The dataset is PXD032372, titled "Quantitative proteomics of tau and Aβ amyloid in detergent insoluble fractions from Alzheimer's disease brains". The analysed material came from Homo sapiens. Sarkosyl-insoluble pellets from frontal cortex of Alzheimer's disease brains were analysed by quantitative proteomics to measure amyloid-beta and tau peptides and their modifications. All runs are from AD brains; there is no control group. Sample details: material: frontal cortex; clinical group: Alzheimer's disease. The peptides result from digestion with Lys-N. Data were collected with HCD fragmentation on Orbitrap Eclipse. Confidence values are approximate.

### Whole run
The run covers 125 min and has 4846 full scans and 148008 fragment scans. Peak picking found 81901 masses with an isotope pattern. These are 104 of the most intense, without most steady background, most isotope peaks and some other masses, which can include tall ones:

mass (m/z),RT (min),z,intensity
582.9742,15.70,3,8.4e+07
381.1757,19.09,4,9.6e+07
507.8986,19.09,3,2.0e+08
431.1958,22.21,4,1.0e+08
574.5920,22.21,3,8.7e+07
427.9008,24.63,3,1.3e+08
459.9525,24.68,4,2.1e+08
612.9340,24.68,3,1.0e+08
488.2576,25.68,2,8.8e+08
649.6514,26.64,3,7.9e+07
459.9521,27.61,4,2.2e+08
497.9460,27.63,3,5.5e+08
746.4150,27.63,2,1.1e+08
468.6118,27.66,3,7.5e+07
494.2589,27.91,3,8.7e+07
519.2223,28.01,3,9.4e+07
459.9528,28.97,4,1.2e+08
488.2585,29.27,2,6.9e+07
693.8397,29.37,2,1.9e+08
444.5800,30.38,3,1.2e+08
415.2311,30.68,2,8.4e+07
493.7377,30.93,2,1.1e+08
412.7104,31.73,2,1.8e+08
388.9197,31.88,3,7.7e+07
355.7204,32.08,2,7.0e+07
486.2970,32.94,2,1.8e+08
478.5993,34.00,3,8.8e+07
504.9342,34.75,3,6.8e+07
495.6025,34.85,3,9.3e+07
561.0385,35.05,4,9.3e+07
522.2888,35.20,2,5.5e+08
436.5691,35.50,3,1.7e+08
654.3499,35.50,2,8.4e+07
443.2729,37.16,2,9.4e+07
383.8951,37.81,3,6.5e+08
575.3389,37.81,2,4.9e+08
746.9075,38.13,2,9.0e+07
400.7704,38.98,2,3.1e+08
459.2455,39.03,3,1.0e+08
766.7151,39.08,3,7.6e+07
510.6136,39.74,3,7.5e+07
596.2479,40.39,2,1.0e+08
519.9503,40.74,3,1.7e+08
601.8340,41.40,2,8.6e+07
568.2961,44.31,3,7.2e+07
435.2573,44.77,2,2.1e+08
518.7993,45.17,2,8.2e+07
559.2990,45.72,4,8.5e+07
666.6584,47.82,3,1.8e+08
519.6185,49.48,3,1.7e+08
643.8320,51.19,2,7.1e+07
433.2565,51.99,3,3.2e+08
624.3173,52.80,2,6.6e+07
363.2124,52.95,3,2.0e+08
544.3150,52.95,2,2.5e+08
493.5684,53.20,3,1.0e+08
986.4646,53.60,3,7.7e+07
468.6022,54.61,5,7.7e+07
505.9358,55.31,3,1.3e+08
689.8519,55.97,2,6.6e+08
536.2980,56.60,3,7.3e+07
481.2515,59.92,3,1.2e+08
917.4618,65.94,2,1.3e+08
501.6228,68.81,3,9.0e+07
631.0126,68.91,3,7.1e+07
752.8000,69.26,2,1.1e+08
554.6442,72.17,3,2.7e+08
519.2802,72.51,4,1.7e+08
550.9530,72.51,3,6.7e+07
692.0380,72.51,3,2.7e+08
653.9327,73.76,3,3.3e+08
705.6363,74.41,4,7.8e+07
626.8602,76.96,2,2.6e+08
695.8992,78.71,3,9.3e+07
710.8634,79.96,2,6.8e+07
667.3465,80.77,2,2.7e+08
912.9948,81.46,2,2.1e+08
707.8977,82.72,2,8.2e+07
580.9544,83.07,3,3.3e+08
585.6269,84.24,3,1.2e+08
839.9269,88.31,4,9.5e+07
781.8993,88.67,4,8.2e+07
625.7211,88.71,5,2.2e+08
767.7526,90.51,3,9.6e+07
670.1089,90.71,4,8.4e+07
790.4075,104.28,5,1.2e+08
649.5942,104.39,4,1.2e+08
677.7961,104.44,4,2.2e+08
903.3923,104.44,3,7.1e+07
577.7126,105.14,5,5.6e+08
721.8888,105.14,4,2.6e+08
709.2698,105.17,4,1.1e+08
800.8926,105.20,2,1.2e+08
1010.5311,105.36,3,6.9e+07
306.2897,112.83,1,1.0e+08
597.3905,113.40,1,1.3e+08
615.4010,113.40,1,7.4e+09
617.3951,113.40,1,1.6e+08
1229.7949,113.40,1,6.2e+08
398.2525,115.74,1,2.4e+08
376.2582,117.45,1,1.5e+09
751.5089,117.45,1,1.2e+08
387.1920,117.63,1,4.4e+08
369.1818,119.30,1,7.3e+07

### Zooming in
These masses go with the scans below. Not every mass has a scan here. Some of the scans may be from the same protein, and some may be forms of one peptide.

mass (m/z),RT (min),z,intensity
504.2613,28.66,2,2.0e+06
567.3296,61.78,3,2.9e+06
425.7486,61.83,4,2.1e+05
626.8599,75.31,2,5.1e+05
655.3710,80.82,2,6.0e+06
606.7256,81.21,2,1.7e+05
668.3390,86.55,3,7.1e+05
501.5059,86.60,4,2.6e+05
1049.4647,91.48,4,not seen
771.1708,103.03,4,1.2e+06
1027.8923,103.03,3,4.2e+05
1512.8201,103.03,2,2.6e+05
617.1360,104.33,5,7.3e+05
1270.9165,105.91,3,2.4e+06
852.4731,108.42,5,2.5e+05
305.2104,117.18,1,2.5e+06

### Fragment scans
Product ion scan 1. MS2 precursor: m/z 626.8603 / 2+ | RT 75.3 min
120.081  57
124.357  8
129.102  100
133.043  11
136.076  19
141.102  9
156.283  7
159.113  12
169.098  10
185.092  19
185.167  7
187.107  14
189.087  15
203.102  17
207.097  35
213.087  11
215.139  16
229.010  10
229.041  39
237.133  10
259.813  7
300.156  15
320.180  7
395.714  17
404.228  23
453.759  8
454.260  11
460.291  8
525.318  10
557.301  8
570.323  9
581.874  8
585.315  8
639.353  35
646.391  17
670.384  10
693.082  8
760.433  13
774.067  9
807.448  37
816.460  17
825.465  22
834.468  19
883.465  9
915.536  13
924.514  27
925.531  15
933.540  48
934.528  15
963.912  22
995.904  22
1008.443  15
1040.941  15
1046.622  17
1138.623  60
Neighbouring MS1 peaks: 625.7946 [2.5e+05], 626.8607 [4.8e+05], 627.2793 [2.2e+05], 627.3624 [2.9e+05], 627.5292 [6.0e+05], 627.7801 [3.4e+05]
Candidate: KFLASVSTVLTS
Est. probability: 90%
Runners-up: -
Fragment matches: F immonium 120.081 | b9 933.540 | y2 207.097 | b8 834.468 | b10 1046.622 | b8-H2O 816.460 | b6 646.391 | y2-H2O 189.087 | b9-H2O 915.536 | b4 460.291 | y3 320.180

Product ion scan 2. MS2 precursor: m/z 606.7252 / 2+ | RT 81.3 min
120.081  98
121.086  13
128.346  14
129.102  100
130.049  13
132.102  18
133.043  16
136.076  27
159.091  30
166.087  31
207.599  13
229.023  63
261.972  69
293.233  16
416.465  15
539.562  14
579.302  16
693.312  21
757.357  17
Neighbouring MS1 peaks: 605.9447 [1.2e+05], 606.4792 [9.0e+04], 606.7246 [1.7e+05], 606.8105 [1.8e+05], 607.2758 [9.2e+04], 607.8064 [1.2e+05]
Candidate: unidentified

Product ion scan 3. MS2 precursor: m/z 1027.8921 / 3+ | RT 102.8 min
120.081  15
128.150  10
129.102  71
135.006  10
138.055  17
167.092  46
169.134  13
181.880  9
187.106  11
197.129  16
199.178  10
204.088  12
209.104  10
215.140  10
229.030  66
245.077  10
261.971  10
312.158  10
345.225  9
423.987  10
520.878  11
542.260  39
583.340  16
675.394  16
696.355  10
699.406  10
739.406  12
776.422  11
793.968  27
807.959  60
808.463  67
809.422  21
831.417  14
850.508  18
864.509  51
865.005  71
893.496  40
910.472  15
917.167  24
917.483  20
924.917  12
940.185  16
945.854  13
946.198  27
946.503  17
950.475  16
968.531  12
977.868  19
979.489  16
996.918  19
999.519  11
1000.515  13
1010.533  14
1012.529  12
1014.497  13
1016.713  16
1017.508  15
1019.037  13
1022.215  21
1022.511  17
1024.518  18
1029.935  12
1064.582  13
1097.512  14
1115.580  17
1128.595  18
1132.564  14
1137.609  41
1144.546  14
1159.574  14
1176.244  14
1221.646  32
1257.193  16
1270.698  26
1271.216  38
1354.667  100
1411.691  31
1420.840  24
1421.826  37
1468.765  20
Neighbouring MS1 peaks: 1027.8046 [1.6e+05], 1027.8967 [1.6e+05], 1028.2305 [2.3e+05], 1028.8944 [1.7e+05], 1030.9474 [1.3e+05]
Candidate: KLLSHC[Carbamidomethyl]LLVTLAAH[Carbamidomethyl]LPAEFTPAVHASLD
Est. probability: 40%
Runners-up: -
Fragment matches: y13 1354.667 | b15++ M+1 865.005 | b14++ M+1 808.463 | b14++ 807.959 | b15++ 864.509 | y5 542.260 | b23++ 1270.698 | b13 1420.840 | precursor-NH3+++ 1022.215 | y8 809.422 | b20-NH3++ 1128.595 | y21++ 1115.580 | b12++ 675.394 | b10++ 583.340 | F immonium 120.081 | y9 910.472 | y15++ 831.417 | y19-H2O++ 1000.515 | b3-H2O++ 169.134 | b6 739.406 | y6-H2O++ 312.158

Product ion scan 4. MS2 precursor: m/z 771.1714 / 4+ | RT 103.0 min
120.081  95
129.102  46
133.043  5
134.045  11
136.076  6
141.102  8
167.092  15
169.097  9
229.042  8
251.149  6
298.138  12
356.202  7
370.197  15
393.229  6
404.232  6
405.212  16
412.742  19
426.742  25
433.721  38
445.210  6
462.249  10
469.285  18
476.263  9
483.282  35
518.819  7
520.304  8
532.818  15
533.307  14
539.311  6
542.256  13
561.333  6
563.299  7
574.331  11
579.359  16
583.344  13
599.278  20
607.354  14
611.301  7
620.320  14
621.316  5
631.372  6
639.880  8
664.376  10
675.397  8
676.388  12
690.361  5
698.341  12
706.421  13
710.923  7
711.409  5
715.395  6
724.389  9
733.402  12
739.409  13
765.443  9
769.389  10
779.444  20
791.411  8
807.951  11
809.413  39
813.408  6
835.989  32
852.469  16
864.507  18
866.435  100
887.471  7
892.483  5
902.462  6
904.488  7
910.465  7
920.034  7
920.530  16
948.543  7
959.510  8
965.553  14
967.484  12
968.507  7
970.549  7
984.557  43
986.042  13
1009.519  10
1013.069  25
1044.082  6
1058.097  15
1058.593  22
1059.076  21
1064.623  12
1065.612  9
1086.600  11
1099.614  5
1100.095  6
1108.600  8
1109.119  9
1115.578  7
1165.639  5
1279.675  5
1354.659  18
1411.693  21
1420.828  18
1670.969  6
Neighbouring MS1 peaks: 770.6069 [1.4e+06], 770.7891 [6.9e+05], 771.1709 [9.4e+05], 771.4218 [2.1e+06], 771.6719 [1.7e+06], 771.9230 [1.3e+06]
Candidate: KLLSHC[Carbamidomethyl]LLVTLAAHLPAEFTPAVH[Carbamidomethyl]ASLD
Est. probability: 60%
Runners-up: KLLSHC[Carbamidomethyl]LLVTLAAHLPAEFTPAVHASLD[Carbamidomethyl] - 5%
The peaks do not settle the modification site.
Fragment matches (top candidate): y8 866.435 | F immonium 120.081 | b18++ 984.557 | y8++ 433.721 | b8++ 483.282 | b15++ 835.989 | b7++ 426.742 | b19++ M+1 1058.593 | y13 1411.693 | y5 599.278 | b14++ 779.444 | b13 1420.828 | b5 579.359 | b17++ M+1 920.530 | b7 852.469 | b9++ 532.818 | b6++ 370.197 | b19++ 1058.097 | b8 965.553 | b10++ 583.344 | b20+++ 739.409 | y6 698.341 | y9 967.484 | int(PAE) 298.138 | b9 1064.623 | y1 134.045 | b10-H2O++ 574.331 | y7 769.389 | y19++ 1009.519 | int(PA) 169.097 | b11++ 639.880 | b12++ 675.397 | int(PA-CO) 141.102 | b20++ 1108.600 | b17++ 920.034 | y21++ 1115.578 | b8-NH3 948.543 | b13++ 710.923 | b11-NH3++ 631.372 | b15 1670.969 | b20-NH3++ 1100.095 | int(HL) 251.149 | int(PAEF) 445.210 | y17++ 902.462 | C(cam) immonium 133.043 | b20-H2O++ 1099.614

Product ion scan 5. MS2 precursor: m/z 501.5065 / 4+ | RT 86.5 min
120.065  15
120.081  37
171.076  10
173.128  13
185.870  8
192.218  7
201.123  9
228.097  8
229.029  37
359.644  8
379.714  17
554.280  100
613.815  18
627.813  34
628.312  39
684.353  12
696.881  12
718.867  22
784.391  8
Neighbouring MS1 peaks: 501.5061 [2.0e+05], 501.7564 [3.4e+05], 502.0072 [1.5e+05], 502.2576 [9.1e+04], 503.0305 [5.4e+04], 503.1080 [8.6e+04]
Candidate: KRRTTDFSDFLSIVGC[Carbamidomethyl]T
Est. probability: 90%
Runners-up: -
Fragment matches: b9++ 554.280 | b10++ M+1 628.312 | F immonium 120.081 | b10++ 627.813 | b12-H2O++ 718.867 | b6++ 379.714 | y1 120.065 | int(LS-CO) 173.128 | b11++ 684.353 | int(LS) 201.123

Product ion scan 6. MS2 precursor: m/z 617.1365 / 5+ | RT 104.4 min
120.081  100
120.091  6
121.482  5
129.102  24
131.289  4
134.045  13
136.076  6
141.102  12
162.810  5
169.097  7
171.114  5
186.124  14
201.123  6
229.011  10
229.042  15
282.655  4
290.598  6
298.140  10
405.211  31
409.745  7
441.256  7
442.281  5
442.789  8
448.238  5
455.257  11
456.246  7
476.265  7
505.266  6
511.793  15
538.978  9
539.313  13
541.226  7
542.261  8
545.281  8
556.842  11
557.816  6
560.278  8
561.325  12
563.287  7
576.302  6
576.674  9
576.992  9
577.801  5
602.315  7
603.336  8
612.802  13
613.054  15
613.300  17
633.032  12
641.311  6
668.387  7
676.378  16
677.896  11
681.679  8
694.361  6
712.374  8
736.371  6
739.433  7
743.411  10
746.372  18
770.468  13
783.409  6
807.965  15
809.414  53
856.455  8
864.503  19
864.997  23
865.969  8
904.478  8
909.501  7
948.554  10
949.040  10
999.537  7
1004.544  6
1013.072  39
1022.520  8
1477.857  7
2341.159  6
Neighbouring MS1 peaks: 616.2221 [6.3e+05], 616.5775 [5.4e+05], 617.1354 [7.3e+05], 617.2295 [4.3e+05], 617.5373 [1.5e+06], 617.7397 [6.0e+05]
Candidate: [Carbamidomethyl]-KLLSHC[Carbamidomethyl]LLVTLAAHLPAEFTPAVHASLD
Est. probability: 40%
Runners-up: K[Carbamidomethyl]LLSHC[Carbamidomethyl]LLVTLAAHLPAEFTPAVHASLD - 30%; KLLSH[Carbamidomethyl]C[Carbamidomethyl]LLVTLAAHLPAEFTPAVHASLD - 15%
The peaks do not settle the modification site.
Fragment matches (top candidate): F immonium 120.081 | y8 809.414 | b18++ 1013.072 | y8++ 405.211 | b15++ 864.503 | b8++ 511.793 | b14++ 807.965 | b1 186.124 | b14+++ M+1 539.313 | y1 134.045 | b9++ 561.325 | b2-H2O++ 141.102 | b7++ 455.257 | b17++ 948.554 | int(PAE) 298.140 | b14+++ 538.978 | b15+++ 576.674 | b10-NH3++ 603.336 | y7 712.374 | y5 542.261 | int(PA) 169.097 | b13++ 739.433 | b11++ 668.387 | b7 909.501 | int(PAVHA) 476.265 | b13 1477.857 | int(LS) 201.123 | b18-NH3++ 1004.544 | y7-H2O 694.361 | int(AV) 171.114

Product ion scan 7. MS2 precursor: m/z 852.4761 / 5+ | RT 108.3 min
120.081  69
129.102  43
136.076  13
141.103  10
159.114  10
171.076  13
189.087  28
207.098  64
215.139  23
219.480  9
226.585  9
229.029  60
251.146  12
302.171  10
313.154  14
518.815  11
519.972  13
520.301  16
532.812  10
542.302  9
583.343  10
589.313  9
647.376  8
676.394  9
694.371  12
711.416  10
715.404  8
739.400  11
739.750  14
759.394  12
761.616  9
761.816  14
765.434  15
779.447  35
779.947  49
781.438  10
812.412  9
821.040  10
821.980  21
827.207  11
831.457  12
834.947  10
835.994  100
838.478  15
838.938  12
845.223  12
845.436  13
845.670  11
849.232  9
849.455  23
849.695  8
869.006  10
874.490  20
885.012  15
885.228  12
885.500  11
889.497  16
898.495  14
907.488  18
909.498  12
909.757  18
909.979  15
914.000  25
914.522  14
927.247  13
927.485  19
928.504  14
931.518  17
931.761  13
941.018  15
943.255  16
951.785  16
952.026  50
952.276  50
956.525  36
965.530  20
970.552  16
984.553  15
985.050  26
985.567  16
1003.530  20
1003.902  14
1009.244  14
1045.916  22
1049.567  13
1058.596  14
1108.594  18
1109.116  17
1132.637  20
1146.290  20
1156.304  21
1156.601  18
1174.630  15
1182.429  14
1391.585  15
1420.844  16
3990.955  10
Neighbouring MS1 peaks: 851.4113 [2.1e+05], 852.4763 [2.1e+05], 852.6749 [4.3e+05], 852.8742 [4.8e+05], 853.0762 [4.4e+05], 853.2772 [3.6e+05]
Candidate: KLLSHC[Carbamidomethyl]LLVTLAAHLPAEFTPAVHASLDKFLASVSTVLTS
Est. probability: 90%
Runners-up: -
Fragment matches: b15++ 835.994 | F immonium 120.081 | y2 207.098 | b14++ M+1 779.947 | b14++ 779.447 | y2-H2O 189.087 | b18++ M+1 985.050 | b13 1420.844 | y5 520.301 | b18++ 984.553 | b19-NH3++ 1049.567 | b14+++ 519.972 | b6 739.400 | b10++ 583.343 | y3-H2O 302.171 | b9++ 532.812 | y6-H2O 589.313 | y21+++ 715.404

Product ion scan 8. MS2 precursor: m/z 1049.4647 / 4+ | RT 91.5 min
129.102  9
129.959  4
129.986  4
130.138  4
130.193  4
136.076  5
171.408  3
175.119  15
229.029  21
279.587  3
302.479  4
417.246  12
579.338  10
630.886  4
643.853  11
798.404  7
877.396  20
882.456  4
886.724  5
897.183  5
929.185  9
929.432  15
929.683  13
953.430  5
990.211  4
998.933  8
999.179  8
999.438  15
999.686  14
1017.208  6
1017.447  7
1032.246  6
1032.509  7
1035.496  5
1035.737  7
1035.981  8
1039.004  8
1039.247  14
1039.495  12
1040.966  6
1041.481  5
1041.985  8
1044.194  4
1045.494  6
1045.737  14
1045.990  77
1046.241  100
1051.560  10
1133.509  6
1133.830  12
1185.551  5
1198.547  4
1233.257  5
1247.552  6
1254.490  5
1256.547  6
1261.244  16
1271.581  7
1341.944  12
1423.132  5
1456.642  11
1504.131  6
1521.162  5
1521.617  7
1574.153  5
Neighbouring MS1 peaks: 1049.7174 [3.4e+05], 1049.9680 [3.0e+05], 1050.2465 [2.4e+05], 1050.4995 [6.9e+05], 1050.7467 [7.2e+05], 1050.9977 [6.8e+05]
Candidate: no reliable match

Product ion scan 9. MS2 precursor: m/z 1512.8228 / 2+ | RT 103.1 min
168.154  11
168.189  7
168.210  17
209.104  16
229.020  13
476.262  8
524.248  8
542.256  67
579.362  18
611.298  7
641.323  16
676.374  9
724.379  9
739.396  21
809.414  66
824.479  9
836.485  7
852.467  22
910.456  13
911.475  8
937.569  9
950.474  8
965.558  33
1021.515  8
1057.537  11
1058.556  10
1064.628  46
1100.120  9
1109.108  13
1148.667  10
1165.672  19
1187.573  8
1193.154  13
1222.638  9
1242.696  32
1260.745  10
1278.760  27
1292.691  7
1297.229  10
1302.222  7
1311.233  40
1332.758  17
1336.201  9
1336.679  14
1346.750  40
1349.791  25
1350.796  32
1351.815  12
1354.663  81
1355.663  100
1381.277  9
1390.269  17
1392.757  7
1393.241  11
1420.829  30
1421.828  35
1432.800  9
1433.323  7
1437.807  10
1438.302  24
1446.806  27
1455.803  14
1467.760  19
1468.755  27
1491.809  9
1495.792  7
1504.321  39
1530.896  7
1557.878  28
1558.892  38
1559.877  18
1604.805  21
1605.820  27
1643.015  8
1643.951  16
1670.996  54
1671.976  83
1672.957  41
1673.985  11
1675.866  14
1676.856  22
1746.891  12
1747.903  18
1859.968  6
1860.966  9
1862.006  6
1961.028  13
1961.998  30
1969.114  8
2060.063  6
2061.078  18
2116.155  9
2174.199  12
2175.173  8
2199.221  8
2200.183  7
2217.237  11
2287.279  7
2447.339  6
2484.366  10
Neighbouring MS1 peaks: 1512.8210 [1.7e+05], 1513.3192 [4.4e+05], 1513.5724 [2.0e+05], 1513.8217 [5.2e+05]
Candidate: KLLSHC[Carbamidomethyl]LLVTLAAHLPAEFTPAVHASLD
Est. probability: 99%
Runners-up: -
Fragment matches: y13 M+1 1355.663 | y13 1354.663 | y5 542.256 | y8 809.414 | b15 1670.996 | b9 1064.628 | precursor-NH3++ 1504.321 | b14 M+1 1558.892 | b13 M+1 1421.828 | b8 965.558 | b12 M+1 1350.796 | b13 1420.829 | b14 1557.878 | y14 M+1 1468.755 | y15 M+1 1605.820 | b11 1278.760 | b12 1349.791 | b27-NH3++ M+1 1438.302 | b7 852.467 | y16 M+1 1676.856 | y15 1604.805 | b6 739.396 | y14 1467.760 | b10 1165.672 | b5 579.362 | y17 M+1 1747.903 | b12-NH3 1332.758 | y6 641.323 | int(AH) 209.104 | y16 1675.866 | y13-H2O 1336.679 | y9 910.456 | y19 1961.028 | y17 1746.891 | y10 1057.537 | b27-NH3++ 1437.807 | b11-H2O 1260.745 | b10-NH3 1148.667 | a8 937.569 | b20-NH3++ 1100.120 | a7 824.479 | y18 M+1 1860.966 | b20-NH3 2199.221 | int(PAVHA) 476.262 | y5-H2O 524.248 | b24-NH3++ 1302.222 | y18 1859.968 | y20 2060.063

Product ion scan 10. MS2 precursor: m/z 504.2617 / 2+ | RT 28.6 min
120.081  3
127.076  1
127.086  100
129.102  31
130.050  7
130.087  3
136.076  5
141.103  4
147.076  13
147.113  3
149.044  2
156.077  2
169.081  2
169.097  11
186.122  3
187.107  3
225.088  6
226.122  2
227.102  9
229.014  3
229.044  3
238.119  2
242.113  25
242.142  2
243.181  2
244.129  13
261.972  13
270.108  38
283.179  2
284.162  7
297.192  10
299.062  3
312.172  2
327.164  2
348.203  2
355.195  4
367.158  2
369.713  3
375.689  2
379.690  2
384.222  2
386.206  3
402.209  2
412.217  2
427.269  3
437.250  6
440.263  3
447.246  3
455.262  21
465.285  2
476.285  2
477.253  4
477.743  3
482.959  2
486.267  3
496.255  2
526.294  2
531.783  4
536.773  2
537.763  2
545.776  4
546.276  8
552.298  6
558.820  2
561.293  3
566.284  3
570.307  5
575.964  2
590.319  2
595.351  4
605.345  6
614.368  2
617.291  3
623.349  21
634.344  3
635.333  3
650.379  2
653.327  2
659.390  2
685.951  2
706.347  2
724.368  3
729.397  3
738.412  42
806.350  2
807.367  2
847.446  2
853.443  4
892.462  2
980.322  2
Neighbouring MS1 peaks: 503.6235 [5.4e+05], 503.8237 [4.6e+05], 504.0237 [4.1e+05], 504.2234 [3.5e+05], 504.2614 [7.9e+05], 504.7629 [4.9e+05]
Candidate: [Carbamidomethyl]-PDPAKSAPAP
Est. probability: 90%
Runners-up: -
Fragment matches: a1 127.086 | y8 738.412 | b2 270.108 | a2 242.113 | y7-H2O 623.349 | int(PAKSA) 455.262 | y2-H2O 169.097 | int(PAK) 297.192 | y3 284.162 | y9 853.443 | y4 355.195 | b5 566.284 | b7 724.368 | y2 187.107 | y8++ 369.713 | b6++ 327.164 | b7-H2O 706.347 | b9 892.462 | int(PAKS) 384.222 | b6 653.327 | b3 367.158 | b8-H2O++ 402.209 | int(DPAK) 412.217

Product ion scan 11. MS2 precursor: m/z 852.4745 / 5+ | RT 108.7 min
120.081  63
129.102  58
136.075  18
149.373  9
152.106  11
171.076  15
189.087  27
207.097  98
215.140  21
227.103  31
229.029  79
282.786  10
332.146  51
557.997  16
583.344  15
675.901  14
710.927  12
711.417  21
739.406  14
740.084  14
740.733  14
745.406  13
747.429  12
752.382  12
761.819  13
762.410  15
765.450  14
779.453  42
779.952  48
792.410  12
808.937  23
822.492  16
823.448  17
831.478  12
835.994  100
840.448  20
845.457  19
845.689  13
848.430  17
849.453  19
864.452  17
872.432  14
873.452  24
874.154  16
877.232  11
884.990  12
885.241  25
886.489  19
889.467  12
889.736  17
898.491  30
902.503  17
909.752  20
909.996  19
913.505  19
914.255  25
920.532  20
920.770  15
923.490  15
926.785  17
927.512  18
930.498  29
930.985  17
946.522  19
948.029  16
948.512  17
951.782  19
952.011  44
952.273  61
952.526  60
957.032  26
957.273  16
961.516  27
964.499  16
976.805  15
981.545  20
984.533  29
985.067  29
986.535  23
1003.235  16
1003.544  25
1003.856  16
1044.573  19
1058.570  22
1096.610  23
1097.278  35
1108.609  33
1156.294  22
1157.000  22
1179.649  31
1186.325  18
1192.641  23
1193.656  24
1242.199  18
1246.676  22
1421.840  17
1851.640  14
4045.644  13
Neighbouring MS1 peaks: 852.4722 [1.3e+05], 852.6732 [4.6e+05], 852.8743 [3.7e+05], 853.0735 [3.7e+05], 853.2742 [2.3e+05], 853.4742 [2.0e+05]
Same precursor as scan 7 and at about the same time. Shared peaks include that scan's b6, b10++, b14++, b15++ and y2.
Candidate: KLLSHC[Carbamidomethyl]LLVTLAAHLPAEFTPAVHASLDKFLASVSTVLTS
Est. probability: 90%
Runners-up: -
Fragment matches: b15++ 835.994 | y2 207.097 | F immonium 120.081 | b14++ M+1 779.952 | b14++ 779.453 | b20++ 1108.609 | y2-H2O 189.087 | b22++ 1192.641 | b23++ 1242.199 | y9 864.452 | b24+++ 874.154 | b10++ 583.344 | b6 739.406 | b13++ 710.927

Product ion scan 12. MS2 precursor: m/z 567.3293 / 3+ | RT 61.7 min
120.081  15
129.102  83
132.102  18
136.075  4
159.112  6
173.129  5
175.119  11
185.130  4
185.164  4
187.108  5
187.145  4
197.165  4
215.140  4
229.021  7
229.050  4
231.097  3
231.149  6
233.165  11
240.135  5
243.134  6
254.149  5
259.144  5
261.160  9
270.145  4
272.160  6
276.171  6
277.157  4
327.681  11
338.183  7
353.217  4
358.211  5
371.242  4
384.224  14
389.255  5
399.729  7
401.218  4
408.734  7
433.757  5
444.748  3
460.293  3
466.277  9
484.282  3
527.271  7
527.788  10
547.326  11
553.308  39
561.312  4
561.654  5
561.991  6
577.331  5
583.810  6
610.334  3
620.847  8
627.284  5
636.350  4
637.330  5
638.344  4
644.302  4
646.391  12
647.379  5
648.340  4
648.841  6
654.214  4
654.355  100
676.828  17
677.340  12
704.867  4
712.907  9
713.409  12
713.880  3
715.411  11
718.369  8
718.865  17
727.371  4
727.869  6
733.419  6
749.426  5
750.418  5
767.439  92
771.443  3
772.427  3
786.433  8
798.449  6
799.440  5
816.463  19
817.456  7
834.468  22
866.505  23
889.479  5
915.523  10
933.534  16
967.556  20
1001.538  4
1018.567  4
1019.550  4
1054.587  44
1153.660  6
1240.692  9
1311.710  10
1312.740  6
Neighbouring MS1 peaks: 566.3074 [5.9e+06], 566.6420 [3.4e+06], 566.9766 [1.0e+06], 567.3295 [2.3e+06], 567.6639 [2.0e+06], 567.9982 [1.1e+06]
Against scan 1, the neutral mass is about 447.26 Da heavier. The peaks in common include that scan's b4, b6, b8 and b9. Shifted by that mass: scan 1's y2 to 654.355 (y5 here), y3 to 767.439 (y6 here).
Candidate: KFLASVSTVLTSKYR
Est. probability: 99%
Runners-up: -
Fragment matches: y5 654.355 | y6 767.439 | y9 1054.587 | y4 553.308 | y7 866.505 | b8 834.468 | y8 967.556 | b8-H2O 816.463 | b9 933.534 | F immonium 120.081 | y6++ 384.224 | y13++ M+1 713.409 | b6 646.391 | b5 547.326 | y1 175.119 | b7-H2O 715.411 | int(FL-CO) 233.165 | y5++ 327.681 | y12 1311.710 | b9-H2O 915.523 | y3 466.277 | y13++ 712.907 | y11 1240.692 | int(FL) 261.160 | y14++ 786.433 | y11++ 620.847 | y2 338.183 | b8-H2O++ 408.734 | b2 276.171 | b7 733.419 | int(LAS) 272.160 | precursor-NH3+++ M+1 561.991 | int(SV-CO) 159.112 | y10 1153.660 | y5-NH3 637.330 | y6-NH3 750.418 | y6-H2O 749.426 | b3 389.255 | b7-H2O++ 358.211 | y10++ 577.331 | b2-NH3 259.144 | precursor-NH3+++ 561.654 | int(LAS-H2O) 254.149 | int(SV) 187.108 | y7++ 433.757 | int(LT-CO) 187.145 | b3-H2O 371.242 | int(LT) 215.140 | y4++ 277.157 | int(LA) 185.130 | Y immonium 136.075 | y5-H2O 636.350 | b4 460.293 | y8++ 484.282

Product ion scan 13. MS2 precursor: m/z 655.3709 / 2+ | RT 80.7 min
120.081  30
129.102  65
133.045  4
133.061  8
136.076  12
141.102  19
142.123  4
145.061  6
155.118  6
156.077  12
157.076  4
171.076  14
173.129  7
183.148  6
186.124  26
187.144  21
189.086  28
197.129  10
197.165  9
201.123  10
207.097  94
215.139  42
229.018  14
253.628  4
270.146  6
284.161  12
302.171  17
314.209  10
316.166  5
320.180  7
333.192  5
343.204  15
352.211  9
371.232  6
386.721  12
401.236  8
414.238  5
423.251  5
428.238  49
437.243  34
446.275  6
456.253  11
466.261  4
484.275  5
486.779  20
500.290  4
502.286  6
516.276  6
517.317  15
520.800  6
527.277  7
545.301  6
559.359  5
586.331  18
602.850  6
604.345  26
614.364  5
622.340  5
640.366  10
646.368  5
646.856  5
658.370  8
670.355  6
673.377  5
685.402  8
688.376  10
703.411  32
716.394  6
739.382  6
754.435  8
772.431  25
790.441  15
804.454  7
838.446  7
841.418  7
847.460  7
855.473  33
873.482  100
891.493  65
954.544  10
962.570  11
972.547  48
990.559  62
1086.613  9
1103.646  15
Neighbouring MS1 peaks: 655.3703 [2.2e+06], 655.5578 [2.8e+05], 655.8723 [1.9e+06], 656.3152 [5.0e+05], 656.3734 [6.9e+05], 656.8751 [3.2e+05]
Compared with scan 1, this peptide measures about 57.02 Da heavier. The peaks in common include scan 1's y2 and y3. Moved by the same mass: scan 1's b4 to 517.317, b6 to 703.411, b8 to 891.493, b9 to 990.559, b10 to 1103.646.
Candidate: [Carbamidomethyl]-KFLASVSTVLTS
Est. probability: 70%
Runners-up: K[Carbamidomethyl]FLASVSTVLTS - 15%
The peaks do not settle the modification site.
Fragment matches (top candidate): b8-H2O 873.482 | y2 207.097 | b8 891.493 | b9 990.559 | b9-H2O 972.547 | int(LT) 215.139 | b8-H2O++ 437.243 | b6 703.411 | F immonium 120.081 | y2-H2O 189.086 | b5 604.345 | b1 186.124 | b7-H2O 772.431 | int(LT-CO) 187.144 | b9-H2O++ 486.779 | b5-H2O 586.331 | y3-H2O 302.171 | b4 517.317 | b10 1103.646 | b6-H2O++ 343.204 | b7 790.441 | b7-H2O++ 386.721 | a9 962.570 | int(LT-H2O) 197.129 | int(TV) 201.123 | int(TVL) 314.209 | b6++ 352.211 | b10-NH3 1086.613 | b6-H2O 685.402 | y4-H2O 401.236 | y3 320.180 | int(TV-CO) 173.129 | b11++ 602.850 | y5-H2O 502.286 | b3 446.275 | b2 333.192 | b2-NH3 316.166 | precursor-H2O++ 646.368 | precursor-NH3++ 646.856 | b4-NH3 500.290

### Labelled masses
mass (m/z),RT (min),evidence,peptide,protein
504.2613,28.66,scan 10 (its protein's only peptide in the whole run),[Carbamidomethyl]-PDPAKSAPAP,H2BC9 (or a close relative) (rests on one peptide)
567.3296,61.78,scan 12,KFLASVSTVLTSKYR,HBA1 (or a close relative)
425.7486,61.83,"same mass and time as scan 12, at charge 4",KFLASVSTVLTSKYR,HBA1 (or a close relative)
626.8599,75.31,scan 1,KFLASVSTVLTS,HBA1 (or a close relative)
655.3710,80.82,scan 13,[Carbamidomethyl]-KFLASVSTVLTS (site uncertain),HBA1 (or a close relative)
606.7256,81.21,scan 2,unlabelled,-
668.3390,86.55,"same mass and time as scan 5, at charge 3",KRRTTDFSDFLSIVGC[Carbamidomethyl]T,CHORDC1
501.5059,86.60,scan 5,KRRTTDFSDFLSIVGC[Carbamidomethyl]T,CHORDC1
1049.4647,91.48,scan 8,unlabelled,-
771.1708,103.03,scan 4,KLLSHC[Carbamidomethyl]LLVTLAAHLPAEFTPAVH[Carbamidomethyl]ASLD (uncertain),"HBA1 (or a close relative), if the peptide is right"
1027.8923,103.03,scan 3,KLLSHC[Carbamidomethyl]LLVTLAAH[Carbamidomethyl]LPAEFTPAVHASLD (only a guess),"HBA1 (or a close relative), if the peptide is right"
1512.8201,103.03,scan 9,KLLSHC[Carbamidomethyl]LLVTLAAHLPAEFTPAVHASLD,HBA1 (or a close relative)
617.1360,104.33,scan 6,[Carbamidomethyl]-KLLSHC[Carbamidomethyl]LLVTLAAHLPAEFTPAVHASLD (site uncertain),HBA1 (or a close relative)
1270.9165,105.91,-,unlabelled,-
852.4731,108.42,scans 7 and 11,KLLSHC[Carbamidomethyl]LLVTLAAHLPAEFTPAVHASLDKFLASVSTVLTS,HBA1 (or a close relative)
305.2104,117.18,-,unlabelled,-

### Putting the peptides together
- Scans 1, 6, 7, 9, 11, 12 and 13: 4 peptides of Hemoglobin subunit alpha (HBA1, P69905). These scans cover residues 100-142 of its 142 residues. Scans 3 and 4 may belong here too.